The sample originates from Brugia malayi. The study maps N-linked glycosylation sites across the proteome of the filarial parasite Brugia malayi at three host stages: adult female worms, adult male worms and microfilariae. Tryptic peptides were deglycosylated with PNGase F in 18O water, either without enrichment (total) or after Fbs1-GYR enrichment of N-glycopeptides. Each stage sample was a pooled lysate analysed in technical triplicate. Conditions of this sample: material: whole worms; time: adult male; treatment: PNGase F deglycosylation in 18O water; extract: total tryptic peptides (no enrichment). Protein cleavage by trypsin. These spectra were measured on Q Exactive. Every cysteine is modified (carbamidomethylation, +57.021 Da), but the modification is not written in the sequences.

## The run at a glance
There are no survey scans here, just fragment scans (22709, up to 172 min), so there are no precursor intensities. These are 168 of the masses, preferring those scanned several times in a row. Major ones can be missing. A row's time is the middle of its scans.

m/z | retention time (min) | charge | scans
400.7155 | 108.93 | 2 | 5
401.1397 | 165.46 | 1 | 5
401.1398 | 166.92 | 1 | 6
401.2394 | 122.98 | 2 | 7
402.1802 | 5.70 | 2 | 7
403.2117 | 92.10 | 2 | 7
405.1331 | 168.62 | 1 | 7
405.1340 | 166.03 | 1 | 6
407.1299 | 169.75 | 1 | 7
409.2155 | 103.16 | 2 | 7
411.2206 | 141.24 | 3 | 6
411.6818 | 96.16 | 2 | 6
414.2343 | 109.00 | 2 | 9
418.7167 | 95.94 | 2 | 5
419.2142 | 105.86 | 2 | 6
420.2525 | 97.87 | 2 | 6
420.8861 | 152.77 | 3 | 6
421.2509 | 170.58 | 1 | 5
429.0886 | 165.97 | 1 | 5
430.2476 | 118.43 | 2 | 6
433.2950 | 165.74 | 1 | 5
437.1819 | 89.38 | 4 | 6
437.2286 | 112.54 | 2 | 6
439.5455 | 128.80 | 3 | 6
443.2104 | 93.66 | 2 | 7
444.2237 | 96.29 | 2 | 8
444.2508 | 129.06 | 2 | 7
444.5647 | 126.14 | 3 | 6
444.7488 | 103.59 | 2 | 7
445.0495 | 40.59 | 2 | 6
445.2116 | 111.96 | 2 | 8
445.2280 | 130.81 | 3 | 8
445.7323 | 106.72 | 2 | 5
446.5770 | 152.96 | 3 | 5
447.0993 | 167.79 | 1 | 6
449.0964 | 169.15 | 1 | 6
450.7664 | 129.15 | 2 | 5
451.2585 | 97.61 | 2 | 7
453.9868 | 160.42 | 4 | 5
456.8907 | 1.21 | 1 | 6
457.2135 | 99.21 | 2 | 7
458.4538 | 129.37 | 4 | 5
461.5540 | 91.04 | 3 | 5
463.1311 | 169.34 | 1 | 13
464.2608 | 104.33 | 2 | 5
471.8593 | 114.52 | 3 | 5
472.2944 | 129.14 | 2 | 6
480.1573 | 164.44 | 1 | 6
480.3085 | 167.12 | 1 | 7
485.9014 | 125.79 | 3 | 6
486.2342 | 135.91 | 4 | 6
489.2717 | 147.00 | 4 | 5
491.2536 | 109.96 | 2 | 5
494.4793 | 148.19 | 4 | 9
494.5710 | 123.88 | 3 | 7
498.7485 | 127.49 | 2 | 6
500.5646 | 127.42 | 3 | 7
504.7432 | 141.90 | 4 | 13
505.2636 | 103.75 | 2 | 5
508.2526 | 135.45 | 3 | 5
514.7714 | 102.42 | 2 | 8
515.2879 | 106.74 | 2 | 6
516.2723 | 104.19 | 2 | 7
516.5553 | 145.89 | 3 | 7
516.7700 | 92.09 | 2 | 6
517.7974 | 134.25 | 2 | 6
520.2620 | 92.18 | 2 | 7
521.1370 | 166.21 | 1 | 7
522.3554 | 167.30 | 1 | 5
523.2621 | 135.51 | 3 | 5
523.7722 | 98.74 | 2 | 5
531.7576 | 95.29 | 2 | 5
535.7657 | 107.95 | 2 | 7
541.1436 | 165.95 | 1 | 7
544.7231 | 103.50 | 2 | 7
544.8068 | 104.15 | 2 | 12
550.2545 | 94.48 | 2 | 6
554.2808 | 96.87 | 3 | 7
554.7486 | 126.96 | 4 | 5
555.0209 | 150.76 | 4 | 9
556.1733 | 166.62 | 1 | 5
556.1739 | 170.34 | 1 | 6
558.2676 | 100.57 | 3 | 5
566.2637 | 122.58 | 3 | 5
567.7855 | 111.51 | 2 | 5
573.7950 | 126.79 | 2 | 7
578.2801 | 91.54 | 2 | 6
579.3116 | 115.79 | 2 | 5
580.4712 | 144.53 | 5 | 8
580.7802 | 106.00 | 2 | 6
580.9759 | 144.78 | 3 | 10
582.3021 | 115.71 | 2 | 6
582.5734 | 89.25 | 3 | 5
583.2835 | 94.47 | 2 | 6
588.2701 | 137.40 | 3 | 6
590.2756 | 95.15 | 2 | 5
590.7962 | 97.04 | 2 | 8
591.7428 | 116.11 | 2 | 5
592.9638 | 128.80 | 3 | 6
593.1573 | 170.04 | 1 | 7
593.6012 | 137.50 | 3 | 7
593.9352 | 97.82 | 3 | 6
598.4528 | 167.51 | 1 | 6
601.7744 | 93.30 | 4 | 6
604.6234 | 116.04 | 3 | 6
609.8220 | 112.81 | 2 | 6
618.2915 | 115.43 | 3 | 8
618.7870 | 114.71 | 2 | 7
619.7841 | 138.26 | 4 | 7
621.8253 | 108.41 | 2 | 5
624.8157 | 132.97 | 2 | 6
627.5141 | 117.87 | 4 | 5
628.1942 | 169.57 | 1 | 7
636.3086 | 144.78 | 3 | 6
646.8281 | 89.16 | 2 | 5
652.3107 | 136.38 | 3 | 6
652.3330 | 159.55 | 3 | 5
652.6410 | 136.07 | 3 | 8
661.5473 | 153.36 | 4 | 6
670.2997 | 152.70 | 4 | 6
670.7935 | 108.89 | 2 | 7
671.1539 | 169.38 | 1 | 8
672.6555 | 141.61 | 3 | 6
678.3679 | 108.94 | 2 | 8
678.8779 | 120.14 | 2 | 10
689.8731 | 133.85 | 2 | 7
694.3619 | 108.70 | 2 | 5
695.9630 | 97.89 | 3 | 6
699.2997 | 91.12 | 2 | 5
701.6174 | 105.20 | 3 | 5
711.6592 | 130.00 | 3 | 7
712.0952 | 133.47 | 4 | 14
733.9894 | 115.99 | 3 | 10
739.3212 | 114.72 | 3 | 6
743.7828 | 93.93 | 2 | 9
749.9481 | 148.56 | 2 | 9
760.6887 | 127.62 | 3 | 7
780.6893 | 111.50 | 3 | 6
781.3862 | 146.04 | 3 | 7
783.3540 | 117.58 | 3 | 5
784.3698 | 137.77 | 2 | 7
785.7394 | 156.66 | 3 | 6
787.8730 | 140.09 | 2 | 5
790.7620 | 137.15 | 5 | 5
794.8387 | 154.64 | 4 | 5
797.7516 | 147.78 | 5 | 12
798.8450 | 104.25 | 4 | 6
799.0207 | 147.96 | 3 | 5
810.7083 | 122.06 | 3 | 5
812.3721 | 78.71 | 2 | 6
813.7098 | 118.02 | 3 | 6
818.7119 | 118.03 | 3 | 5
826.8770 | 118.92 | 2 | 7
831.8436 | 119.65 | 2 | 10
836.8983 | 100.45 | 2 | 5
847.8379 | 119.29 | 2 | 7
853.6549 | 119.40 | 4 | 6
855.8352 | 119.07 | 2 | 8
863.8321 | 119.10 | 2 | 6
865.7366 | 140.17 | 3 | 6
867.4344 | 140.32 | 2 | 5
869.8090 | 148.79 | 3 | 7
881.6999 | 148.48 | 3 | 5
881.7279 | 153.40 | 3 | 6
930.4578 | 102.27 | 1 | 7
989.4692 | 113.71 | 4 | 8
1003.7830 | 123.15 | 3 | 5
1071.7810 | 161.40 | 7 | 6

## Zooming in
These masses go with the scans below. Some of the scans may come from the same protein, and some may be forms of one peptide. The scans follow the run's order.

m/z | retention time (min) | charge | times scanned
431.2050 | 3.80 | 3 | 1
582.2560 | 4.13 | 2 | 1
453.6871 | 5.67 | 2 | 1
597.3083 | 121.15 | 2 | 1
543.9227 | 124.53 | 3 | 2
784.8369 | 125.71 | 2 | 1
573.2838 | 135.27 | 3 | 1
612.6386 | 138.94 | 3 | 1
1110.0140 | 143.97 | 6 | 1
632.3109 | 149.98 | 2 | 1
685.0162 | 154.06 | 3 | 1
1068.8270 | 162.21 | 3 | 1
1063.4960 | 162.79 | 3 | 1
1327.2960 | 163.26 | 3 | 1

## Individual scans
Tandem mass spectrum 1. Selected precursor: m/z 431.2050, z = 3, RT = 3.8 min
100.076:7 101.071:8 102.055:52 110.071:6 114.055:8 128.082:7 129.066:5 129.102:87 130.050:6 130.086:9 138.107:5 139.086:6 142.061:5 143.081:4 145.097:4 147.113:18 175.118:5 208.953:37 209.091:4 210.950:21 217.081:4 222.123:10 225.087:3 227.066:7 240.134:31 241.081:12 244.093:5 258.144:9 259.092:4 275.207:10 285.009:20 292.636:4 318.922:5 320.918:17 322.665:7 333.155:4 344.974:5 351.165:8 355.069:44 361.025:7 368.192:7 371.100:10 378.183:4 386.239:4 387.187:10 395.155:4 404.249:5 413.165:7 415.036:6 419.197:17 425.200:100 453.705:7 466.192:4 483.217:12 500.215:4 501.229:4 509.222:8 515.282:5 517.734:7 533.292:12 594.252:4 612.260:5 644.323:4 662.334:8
Putative peptide: EKQDEEEEKK 0.99
Peak assignments: parent-H2O 3+ at 425.200; y1-H2O at 129.102; a1 at 102.055; b2-H2O at 240.134; y1 at 147.113; y4 at 533.292; b4-H2O at 483.217; int EE-H2O at 241.081; y2 at 275.207; y6-H2O 2+ at 387.187; y1-NH3 at 130.086; b2 at 258.144; y5 at 662.334; y8-NH3 2+ at 509.222; immonium Q at 101.071; y7 2+ at 453.705; y8 2+ at 517.734; y5-H2O 2+ at 322.665; b3-H2O at 368.192; y3 at 404.249; b5-H2O at 612.260; y4-H2O at 515.282; int QD at 244.093; y2 2+ at 138.107; y5-H2O at 644.323; y3-H2O at 386.239; int EE at 259.092; b4 at 501.229

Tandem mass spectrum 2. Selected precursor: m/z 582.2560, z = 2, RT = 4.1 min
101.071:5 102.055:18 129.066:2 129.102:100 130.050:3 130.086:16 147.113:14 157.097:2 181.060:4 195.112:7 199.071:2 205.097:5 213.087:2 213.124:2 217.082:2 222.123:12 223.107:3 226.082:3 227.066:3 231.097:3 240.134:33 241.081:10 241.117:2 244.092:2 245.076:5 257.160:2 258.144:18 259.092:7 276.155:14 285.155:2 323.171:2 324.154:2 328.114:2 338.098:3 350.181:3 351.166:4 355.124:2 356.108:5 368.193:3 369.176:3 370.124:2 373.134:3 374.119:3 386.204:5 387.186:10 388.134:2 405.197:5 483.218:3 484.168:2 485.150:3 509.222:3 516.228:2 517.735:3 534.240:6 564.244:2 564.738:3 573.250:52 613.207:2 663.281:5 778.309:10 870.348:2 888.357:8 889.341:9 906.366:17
Compared with scan 1, the neutral mass is about 128.10 Da lighter. Shared peaks include that scan's b2 and y1. Shifted by that mass: scan 1's y3 to 276.155 (y2 here), y4 to 405.197 (y3 here), y5 to 534.240 (y4 here).
Putative peptide: EKQDEEEEK 0.99
Peak assignments: y1-H2O at 129.102; parent-H2O 2+ at 573.250; b2-H2O at 240.134; b2 at 258.144; a1 at 102.055; y7 at 906.366; y1-NH3 at 130.086; y1 at 147.113; y2 at 276.155; y6 at 778.309; int EE-H2O at 241.081; y3-H2O at 387.186; y7-NH3 at 889.341; b7 at 888.357; int EE at 259.092; y4 at 534.240; immonium Q at 101.071; int DE at 245.076; y5 at 663.281; int DEE-H2O at 356.108; b3 at 386.204; y3 at 405.197; y8 2+ at 517.735; int QDE at 373.134; b3-NH3 at 369.176; int DEE at 374.119; int EE-CO at 231.097; b3-H2O at 368.193; int DE-H2O at 227.066; b4-H2O at 483.218; y8-NH3 2+ at 509.222; int QD at 244.092; b7-H2O at 870.348; int EEE-H2O at 370.124; int DE-CO at 217.082; y4-H2O at 516.228; int KQ at 257.160; b2-NH3 at 241.117; int QDE-H2O at 355.124; int EEE at 388.134

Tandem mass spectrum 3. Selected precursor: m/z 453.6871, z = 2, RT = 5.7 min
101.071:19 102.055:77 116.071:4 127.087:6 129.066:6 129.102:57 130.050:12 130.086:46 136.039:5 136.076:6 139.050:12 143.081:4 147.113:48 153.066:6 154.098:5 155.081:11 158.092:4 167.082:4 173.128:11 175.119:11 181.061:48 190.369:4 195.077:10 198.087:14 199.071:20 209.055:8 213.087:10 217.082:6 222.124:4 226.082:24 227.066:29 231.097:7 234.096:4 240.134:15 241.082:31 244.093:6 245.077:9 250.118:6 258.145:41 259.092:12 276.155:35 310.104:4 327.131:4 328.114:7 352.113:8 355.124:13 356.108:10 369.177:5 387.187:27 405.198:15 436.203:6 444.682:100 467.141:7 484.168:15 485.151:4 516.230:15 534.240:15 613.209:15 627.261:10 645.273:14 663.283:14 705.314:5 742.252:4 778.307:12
Against scan 2, the neutral mass is about 257.14 Da lighter. Recurring here: scan 2's y1, y2, y3, y4, y5 and y6.
Putative peptide: QDEEEEK 0.99
Peak assignments: parent-H2O 2+ at 444.682; immonium E at 102.055; y1-H2O at 129.102; y1 at 147.113; y1-NH3 at 130.086; y2-H2O at 258.145; y2 at 276.155; int EE-H2O at 241.082; b2-NH3 at 227.066; y3-H2O at 387.187; b2-H2O at 226.082; a1 at 101.071; b4-H2O at 484.168; b5-H2O at 613.209; y3 at 405.198; y4-H2O at 516.230; y4 at 534.240; y5-H2O at 645.273; y5 at 663.283; b3-H2O at 355.124; y6 at 778.307; int EE at 259.092; b3-NH3 at 356.108; int DE at 245.077; int EE-CO at 231.097; b2 at 244.093; int DE-CO at 217.082; b6-H2O at 742.252; b4-NH3 at 485.151

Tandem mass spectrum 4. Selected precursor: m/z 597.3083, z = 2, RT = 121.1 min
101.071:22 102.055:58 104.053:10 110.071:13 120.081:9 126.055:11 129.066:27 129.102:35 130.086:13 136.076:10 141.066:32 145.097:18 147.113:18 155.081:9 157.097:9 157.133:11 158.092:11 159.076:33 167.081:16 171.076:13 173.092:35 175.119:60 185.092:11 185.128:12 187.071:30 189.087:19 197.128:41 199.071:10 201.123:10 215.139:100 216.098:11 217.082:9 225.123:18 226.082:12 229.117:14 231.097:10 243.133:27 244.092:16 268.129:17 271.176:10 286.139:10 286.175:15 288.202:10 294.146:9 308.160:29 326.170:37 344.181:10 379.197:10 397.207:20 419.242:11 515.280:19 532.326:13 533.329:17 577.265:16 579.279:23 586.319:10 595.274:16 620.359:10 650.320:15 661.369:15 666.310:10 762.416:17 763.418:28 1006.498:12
Putative peptide: EITALAP(+15.99)STM(+15.99)K 0.70
Peak assignments: a2 at 215.139; a1 at 102.055; b3-H2O at 326.170; y1-H2O at 129.102; b2 at 243.133; b4-H2O at 397.207; b2-H2O at 225.123; y1 at 147.113; y5-H2O at 577.265; y5 at 595.274; int ITA at 286.175; y1-NH3 at 130.086; immonium M at 104.053; b3 at 344.181; y6 at 666.310; y2 at 294.146

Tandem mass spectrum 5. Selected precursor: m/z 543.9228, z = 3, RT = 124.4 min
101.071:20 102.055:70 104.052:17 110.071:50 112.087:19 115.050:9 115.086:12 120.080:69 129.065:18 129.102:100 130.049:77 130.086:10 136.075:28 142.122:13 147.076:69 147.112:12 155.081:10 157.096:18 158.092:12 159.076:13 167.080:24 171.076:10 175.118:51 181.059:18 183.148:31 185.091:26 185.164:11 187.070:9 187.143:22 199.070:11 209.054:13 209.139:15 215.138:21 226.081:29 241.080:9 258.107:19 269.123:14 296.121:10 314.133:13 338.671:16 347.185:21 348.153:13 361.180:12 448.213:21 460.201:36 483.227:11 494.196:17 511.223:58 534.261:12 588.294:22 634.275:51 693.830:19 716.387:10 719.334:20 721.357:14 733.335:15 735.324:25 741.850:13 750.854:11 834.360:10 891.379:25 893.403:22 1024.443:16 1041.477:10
Putative peptide: ENERPIGDMKPSEQ 0.99
Peak assignments: y1-NH3 at 130.049; a1 at 102.055; y1 at 147.076; b4-H2O at 511.223; y4 at 460.201; b2-H2O at 226.081; y8 at 891.379; b8-H2O at 893.403; y5 at 588.294; y6 at 719.334; immonium Q at 101.071; y12 2+ at 693.830; immonium R-NH3 at 112.087; y2-H2O at 258.107; y1-H2O at 129.065; immonium M at 104.052; b9-H2O at 1024.443; b13-H2O 2+ at 733.335; b6-H2O at 721.357; y13-H2O 2+ at 741.850; int PSE at 314.133; b6-H2O 2+ at 361.180; y13 2+ at 750.854; y7 at 834.360; int PSE-H2O at 296.121

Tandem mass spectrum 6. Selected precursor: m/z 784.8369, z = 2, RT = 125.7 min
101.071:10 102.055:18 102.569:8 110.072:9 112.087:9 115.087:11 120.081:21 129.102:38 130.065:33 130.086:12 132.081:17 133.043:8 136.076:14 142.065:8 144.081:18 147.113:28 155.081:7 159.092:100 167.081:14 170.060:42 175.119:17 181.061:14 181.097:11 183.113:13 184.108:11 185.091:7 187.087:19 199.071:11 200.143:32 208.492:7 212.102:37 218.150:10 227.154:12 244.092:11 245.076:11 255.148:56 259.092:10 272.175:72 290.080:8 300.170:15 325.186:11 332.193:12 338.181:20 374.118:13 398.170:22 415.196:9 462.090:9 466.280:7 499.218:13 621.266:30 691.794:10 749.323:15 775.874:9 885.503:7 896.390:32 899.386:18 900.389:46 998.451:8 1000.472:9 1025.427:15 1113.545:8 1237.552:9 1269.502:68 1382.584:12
Putative peptide: WLDEEFQCENAK 0.99
Peak assignments: immonium W at 159.092; a2 at 272.175; y10 at 1269.502; y1-H2O at 129.102; y7 at 896.390; y5 at 621.266; y1 at 147.113; immonium F at 120.081; immonium E at 102.055; y8 at 1025.427; y6 at 749.323; b2 at 300.170; int DEE at 374.118; y3 at 332.193; y1-NH3 at 130.086; y11 at 1382.584; immonium Q at 101.071; y11 2+ at 691.794; y2 at 218.150; b3 at 415.196; immonium C(cam) at 133.043

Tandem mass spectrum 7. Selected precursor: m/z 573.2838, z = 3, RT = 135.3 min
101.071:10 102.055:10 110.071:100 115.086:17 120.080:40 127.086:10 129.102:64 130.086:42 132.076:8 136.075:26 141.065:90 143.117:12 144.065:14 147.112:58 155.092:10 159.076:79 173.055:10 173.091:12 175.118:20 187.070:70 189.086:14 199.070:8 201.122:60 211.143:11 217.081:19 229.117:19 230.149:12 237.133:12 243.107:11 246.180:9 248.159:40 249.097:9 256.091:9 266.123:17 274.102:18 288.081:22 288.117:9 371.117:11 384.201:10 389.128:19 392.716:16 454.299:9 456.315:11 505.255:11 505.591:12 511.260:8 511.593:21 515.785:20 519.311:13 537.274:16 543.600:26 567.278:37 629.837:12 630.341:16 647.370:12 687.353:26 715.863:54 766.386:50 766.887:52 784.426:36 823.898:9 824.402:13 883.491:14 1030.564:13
Putative peptide: ADTGDDIFVHQTAVTK 0.99
Peak assignments: immonium H at 110.071; a2 at 159.076; b2 at 187.070; y1-H2O at 129.102; y4-NH3 2+ at 201.122; y1 at 147.112; y13 2+ at 715.863; y14 2+ M+1 at 766.887; y14 2+ at 766.386; y1-NH3 at 130.086; immonium F at 120.080; y2 at 248.159; parent-H2O 3+ at 567.278; y7 at 784.426; y12 2+ at 687.353; int GDD at 288.081; y9 2+ at 515.785; int DTGD at 389.128; int DT at 217.081; int DI at 229.117; int DTG at 274.102; int HQ at 266.123; y6-NH3 at 630.341; y7 2+ at 392.716; int DT-CO at 189.086; y8 at 883.491; y5 at 519.311; y9 at 1030.564; y15 2+ M+1 at 824.402; y2-H2O at 230.149; y6 at 647.370; int VH at 237.133; int TA at 173.091; y11 2+ at 629.837; int GD at 173.055; y7-NH3 2+ at 384.201; immonium Q at 101.071; y15 2+ at 823.898; int DTG-H2O at 256.091; b3 at 288.117; y14 3+ at 511.260; int DT-H2O at 199.070

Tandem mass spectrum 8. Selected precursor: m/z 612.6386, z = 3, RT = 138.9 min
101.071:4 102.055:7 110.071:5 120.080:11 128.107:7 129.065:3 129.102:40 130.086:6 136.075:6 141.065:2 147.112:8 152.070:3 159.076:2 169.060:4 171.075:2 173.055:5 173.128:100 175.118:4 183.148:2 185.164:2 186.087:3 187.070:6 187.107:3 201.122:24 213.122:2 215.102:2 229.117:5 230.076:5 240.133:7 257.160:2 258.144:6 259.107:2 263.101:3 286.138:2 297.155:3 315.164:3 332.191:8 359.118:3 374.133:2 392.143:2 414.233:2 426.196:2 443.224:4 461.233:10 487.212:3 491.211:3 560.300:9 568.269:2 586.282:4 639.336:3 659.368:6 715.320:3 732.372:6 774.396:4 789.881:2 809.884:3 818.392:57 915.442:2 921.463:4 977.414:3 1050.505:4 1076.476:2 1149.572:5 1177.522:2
Putative peptide: SLGDGEKVEFDVVEGQK 0.99
Peak assignments: a2 at 173.128; y15 2+ at 818.392; y1-H2O at 129.102; b2 at 201.122; immonium F at 120.080; y4 at 461.233; y5 at 560.300; y1 at 147.112; y3 at 332.191; b3-H2O at 240.133; immonium E at 102.055; b3 at 258.144; int GE at 187.070; y1-NH3 at 130.086; y13 2+ at 732.372; y6 at 659.368; int GD at 173.055; int VE at 229.117; y10 at 1149.572; int GDG at 230.076; y8 at 921.463; y4-H2O at 443.224; immonium Q at 101.071; y9 at 1050.505; int GE-H2O at 169.060; y7 at 774.396; int FD at 263.101; int GDGE at 359.118; int DV-CO at 187.107; int GQ at 186.087; y11 2+ at 639.336; int VEFD at 491.211; y15-NH3 2+ at 809.884; y3-NH3 at 315.164; y14 2+ at 789.881; y2-H2O at 257.160; int EFD at 392.143; int EFD-H2O at 374.133; int GEKV at 414.233; int GE-CO at 159.076; b11 at 1177.522; int LGD at 286.138; b9 at 915.442; int DV at 215.102

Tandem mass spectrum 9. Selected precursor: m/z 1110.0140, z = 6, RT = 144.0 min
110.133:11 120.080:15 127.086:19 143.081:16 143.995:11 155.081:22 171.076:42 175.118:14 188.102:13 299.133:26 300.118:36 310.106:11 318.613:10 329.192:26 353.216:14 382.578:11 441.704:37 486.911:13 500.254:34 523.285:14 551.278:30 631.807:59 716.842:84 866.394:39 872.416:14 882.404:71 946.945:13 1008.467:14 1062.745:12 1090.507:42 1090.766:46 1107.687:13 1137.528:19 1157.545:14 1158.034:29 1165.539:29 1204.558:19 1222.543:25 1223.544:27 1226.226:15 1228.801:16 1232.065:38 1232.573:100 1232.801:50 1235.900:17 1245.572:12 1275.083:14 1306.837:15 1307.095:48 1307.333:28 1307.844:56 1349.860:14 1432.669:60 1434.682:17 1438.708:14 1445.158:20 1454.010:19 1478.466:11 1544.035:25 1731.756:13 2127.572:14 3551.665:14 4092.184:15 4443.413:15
Putative peptide: unknown

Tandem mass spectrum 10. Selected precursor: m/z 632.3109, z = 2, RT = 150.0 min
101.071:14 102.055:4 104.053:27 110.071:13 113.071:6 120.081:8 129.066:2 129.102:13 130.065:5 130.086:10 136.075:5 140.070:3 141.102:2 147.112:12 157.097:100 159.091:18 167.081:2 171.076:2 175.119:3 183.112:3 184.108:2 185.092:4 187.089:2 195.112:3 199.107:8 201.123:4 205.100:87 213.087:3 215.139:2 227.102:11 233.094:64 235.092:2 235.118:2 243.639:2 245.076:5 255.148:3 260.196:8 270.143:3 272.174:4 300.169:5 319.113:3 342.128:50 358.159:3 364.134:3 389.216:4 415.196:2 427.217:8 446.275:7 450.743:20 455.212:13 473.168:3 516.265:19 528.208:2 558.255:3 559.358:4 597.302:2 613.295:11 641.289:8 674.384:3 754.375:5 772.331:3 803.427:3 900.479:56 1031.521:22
Putative peptide: TMMPEDLWLK 0.99
Peak assignments: a2 at 205.100; b2 at 233.094; y7 at 900.479; int PED at 342.128; immonium M at 104.053; y8 at 1031.521; y7 2+ at 450.743; y8 2+ at 516.265; immonium W at 159.091; y1-H2O at 129.102; int PEDL at 455.212; y1 at 147.112; int PE at 227.102; y1-NH3 at 130.086; int PEDLW at 641.289; y2 at 260.196; int PE-CO at 199.107; y3 at 446.275; int LW at 300.169; int ED at 245.076; int PEDLWL at 754.375; immonium E at 102.055; int LW-CO at 272.174; y4 at 559.358; b3 at 364.134; int EDL at 358.159; int MPED at 473.168; y6 at 803.427; y5 at 674.384; int DLW at 415.196

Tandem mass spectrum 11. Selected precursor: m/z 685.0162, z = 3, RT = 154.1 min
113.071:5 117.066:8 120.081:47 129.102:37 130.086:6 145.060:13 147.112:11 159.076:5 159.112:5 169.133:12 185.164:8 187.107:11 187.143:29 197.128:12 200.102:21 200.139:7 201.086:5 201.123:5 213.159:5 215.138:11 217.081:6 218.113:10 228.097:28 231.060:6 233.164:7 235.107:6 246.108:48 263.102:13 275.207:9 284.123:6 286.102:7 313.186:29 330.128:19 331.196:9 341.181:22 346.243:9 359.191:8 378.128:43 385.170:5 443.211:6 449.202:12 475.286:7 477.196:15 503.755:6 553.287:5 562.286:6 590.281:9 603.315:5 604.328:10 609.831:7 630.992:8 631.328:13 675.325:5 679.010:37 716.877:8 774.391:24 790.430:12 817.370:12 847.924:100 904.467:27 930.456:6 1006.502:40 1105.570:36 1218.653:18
Putative peptide: SGTIFDDVIVTDSVEEAKK 0.99
Peak assignments: y15 2+ at 847.924; b3 at 246.108; immonium F at 120.081; int FDD at 378.128; y9 at 1006.502; parent-H2O 3+ at 679.010; y1-H2O at 129.102; y10 at 1105.570; int TI-CO at 187.143; b3-H2O at 228.097; y16 2+ at 904.467; y14 2+ at 774.391; b4-H2O at 341.181; int DDV at 330.128; y11 at 1218.653; int FDDV at 477.196; int FD at 263.102; b2 at 145.060; b8-H2O at 817.370; y7 at 790.430; int TI-H2O at 197.128; int TI at 215.138; y1 at 147.112; int SV at 187.107; a3 at 218.113; y5 at 604.328; y3 at 346.243; y2 at 275.207; a4 at 331.196; y13 2+ at 716.877; b4 at 359.191; a2 at 117.066; int VI-CO at 185.164; int AK at 200.139; y11 2+ at 609.831; y4 at 475.286; int TD at 217.081; y1-NH3 at 130.086; int DDVI at 443.211; b9-H2O at 930.456; int DD at 231.060; int FD-CO at 235.107; y9 2+ at 503.755; y10 2+ at 553.287; int EA at 201.086; int VT at 201.123; int SV-CO at 159.112; int VI at 213.159; y16 3+ at 603.315; int GT at 159.076

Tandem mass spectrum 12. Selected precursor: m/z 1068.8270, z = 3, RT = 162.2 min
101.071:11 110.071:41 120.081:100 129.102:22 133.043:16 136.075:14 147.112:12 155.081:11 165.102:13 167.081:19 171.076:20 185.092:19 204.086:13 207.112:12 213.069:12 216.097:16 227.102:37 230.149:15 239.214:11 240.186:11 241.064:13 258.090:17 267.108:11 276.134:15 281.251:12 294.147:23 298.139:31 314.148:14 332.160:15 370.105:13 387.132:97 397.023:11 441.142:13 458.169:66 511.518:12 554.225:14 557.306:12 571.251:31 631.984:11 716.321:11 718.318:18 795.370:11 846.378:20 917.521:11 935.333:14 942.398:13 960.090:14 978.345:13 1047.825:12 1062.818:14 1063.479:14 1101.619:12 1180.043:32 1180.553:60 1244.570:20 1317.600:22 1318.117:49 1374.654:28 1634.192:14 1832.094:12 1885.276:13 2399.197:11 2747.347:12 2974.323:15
Putative peptide: CPEALFQPSFLGMESTGIHETTYNSIM(+15.99)K 0.85
Peak assignments: immonium F at 120.081; b3 at 387.132; b4 at 458.169; y21 2+ M+1 at 1180.553; immonium H at 110.071; int PE at 227.102; y21 2+ at 1180.043; int PEA at 298.139; b5 at 571.251; y2 at 294.147; y1-H2O at 129.102; y23 2+ at 1317.600; b7 at 846.378; int PS-H2O at 167.081; int PS at 185.092; b6 at 718.318; b2 at 258.090; a1 at 133.043; y2-H2O at 276.134; y2-CH4SO at 230.149; int PSF at 332.160; parent-H2O 3+ at 1062.818; immonium Y at 136.075; int PSF-H2O at 314.148; y1 at 147.112; int HE at 267.108; immonium Q at 101.071

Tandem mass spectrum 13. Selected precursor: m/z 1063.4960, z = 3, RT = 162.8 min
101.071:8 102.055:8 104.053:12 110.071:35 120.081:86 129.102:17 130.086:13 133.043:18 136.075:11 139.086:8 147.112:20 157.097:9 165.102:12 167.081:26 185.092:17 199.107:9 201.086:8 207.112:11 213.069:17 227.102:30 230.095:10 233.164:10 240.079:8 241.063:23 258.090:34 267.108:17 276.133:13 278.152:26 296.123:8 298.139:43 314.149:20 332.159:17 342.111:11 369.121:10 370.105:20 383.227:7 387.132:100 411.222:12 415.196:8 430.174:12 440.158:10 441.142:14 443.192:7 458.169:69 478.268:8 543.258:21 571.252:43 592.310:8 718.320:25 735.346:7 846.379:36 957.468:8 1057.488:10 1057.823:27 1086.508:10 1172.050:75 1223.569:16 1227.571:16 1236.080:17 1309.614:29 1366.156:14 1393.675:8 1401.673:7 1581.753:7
Relative to scan 12, this peptide measures about 15.99 Da lighter. Shared peaks include scan 12's b2, b3, b4, b5, b6, b7 and y1. Moved by the same mass, divided by the ion's charge: that scan's y2 to 278.152, y21 2+ to 1172.050, y23 2+ to 1309.614.
Putative peptide: CPEALFQPSFLGMESTGIHETTYNSIMK 0.99
Peak assignments: b3 at 387.132; immonium F at 120.081; y21 2+ at 1172.050; b4 at 458.169; b5 at 571.252; int PEA at 298.139; b7 at 846.379; immonium H at 110.071; b2 at 258.090; int PE at 227.102; y23 2+ at 1309.614; parent-NH3 3+ at 1057.823; int PS-H2O at 167.081; y2 at 278.152; b6 at 718.320; a5 at 543.258; int PSF-H2O at 314.149; y1 at 147.112; a1 at 133.043; int PSF at 332.159; y1-H2O at 129.102; int HE at 267.108; int PS at 185.092; y22 2+ at 1236.080; y10 at 1223.569; y22-NH3 2+ at 1227.571; y24 2+ at 1366.156; int FQ at 276.133; y1-NH3 at 130.086; a4 at 430.174; immonium M at 104.053; int PEAL at 411.222; immonium Y at 136.075; parent-H2O 3+ at 1057.488; a2 at 230.095; y9 at 1086.508; b3-H2O at 369.121; b4-H2O at 440.158; int PE-CO at 199.107; int PS-CO at 157.097; int EA at 201.086; y8 at 957.468; immonium E at 102.055; y5 at 592.310; b2-H2O at 240.079; y4 at 478.268; y12 at 1393.675; immonium Q at 101.071; y14 at 1581.753; y25 2+ at 1401.673

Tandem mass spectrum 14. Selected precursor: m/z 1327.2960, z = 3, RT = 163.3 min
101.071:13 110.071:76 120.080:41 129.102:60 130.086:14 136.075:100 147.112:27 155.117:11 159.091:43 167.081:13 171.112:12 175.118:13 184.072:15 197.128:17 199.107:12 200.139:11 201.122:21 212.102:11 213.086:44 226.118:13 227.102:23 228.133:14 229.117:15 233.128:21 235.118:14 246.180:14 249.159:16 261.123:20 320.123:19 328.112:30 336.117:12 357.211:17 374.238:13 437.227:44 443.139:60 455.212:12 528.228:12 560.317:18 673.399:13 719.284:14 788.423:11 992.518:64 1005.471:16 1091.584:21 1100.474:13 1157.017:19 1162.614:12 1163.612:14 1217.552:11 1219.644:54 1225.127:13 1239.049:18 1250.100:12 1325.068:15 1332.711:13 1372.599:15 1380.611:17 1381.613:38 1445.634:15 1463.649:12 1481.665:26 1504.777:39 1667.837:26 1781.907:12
Putative peptide: WIHPEIDNPDYTPDDDLYLYGDIGAVGFDLWQVK 0.99
Peak assignments: immonium Y at 136.075; immonium H at 110.071; y8 at 992.518; y1-H2O at 129.102; int PDDD at 443.139; y11 at 1219.644; int PD at 213.086; b3 at 437.227; immonium W at 159.091; immonium F at 120.080; y14 at 1504.777; int PDD at 328.112; y1 at 147.112; b12 at 1481.665; y15 at 1667.837; int PE at 227.102; int ID-CO at 201.122; y9 at 1091.584; int GFD at 320.123; b19 2+ at 1157.017; y4 at 560.317; b11 at 1380.611; y3-NH3 at 357.211; b8 at 1005.471; int ID at 229.117; b23-NH3 2+ at 1372.599; y1-NH3 at 130.086; int PDDDLY at 719.284; y2 at 246.180; y10 M+1 at 1163.612; int HP at 235.118; int QV at 228.133; b18 2+ at 1100.474; y5 at 673.399; immonium Q at 101.071; y3 at 374.238; int YGD at 336.117; y10 at 1162.614; b12-H2O at 1463.649; int IG at 171.112; y22 2+ at 1250.100; int PEID at 455.212; int TP at 199.107; int NP at 212.102; int QV-CO at 200.139; y6 at 788.423; b10 at 1217.552

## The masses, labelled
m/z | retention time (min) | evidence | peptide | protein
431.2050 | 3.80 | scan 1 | EKQDEEEEKK | bma-crt-1
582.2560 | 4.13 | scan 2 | EKQDEEEEK | bma-crt-1
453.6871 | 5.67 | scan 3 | QDEEEEK | bma-crt-1
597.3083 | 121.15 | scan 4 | EITALAP(+15.99)STM(+15.99)K (uncertain) | Actin (P90689), if the peptide is right
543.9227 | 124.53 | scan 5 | ENERPIGDMKPSEQ | Bma-cey-1
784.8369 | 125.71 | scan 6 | WLDEEFQCENAK | NUC domain-containing protein (A0A4E9FR75)
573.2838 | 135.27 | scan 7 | ADTGDDIFVHQTAVTK | Bma-cey-1
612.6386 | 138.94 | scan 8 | SLGDGEKVEFDVVEGQK | Bma-cey-1
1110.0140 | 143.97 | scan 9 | unknown | -
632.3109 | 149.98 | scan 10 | TMMPEDLWLK | NUC domain-containing protein (A0A4E9FR75)
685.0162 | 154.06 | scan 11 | SGTIFDDVIVTDSVEEAKK | bma-crt-1
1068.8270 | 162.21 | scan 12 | CPEALFQPSFLGMESTGIHETTYNSIM(+15.99)K | Actin (P90689)
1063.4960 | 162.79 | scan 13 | CPEALFQPSFLGMESTGIHETTYNSIMK | Actin (P90689)
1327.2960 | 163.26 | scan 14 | WIHPEIDNPDYTPDDDLYLYGDIGAVGFDLWQVK | bma-crt-1

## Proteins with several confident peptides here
- Scans 1, 2, 3, 11 and 14: 5 peptides of Calreticulin (bma-crt-1, A0A0J9XSV8). These scans cover residues 304-356 and 374-383 of its 421 residues.
- Scans 5, 7 and 8: 3 peptides of BMA-CEY-1 (Bma-cey-1, A0A1I9GE21). These scans cover residues 77-92, 101-117 and 277-290 of its 290 residues.
- Scans 6 and 10: 2 peptides of NUC domain-containing protein (Bm1593, A0A4E9FR75). These scans cover residues 597-608 and 673-682 of its 687 residues.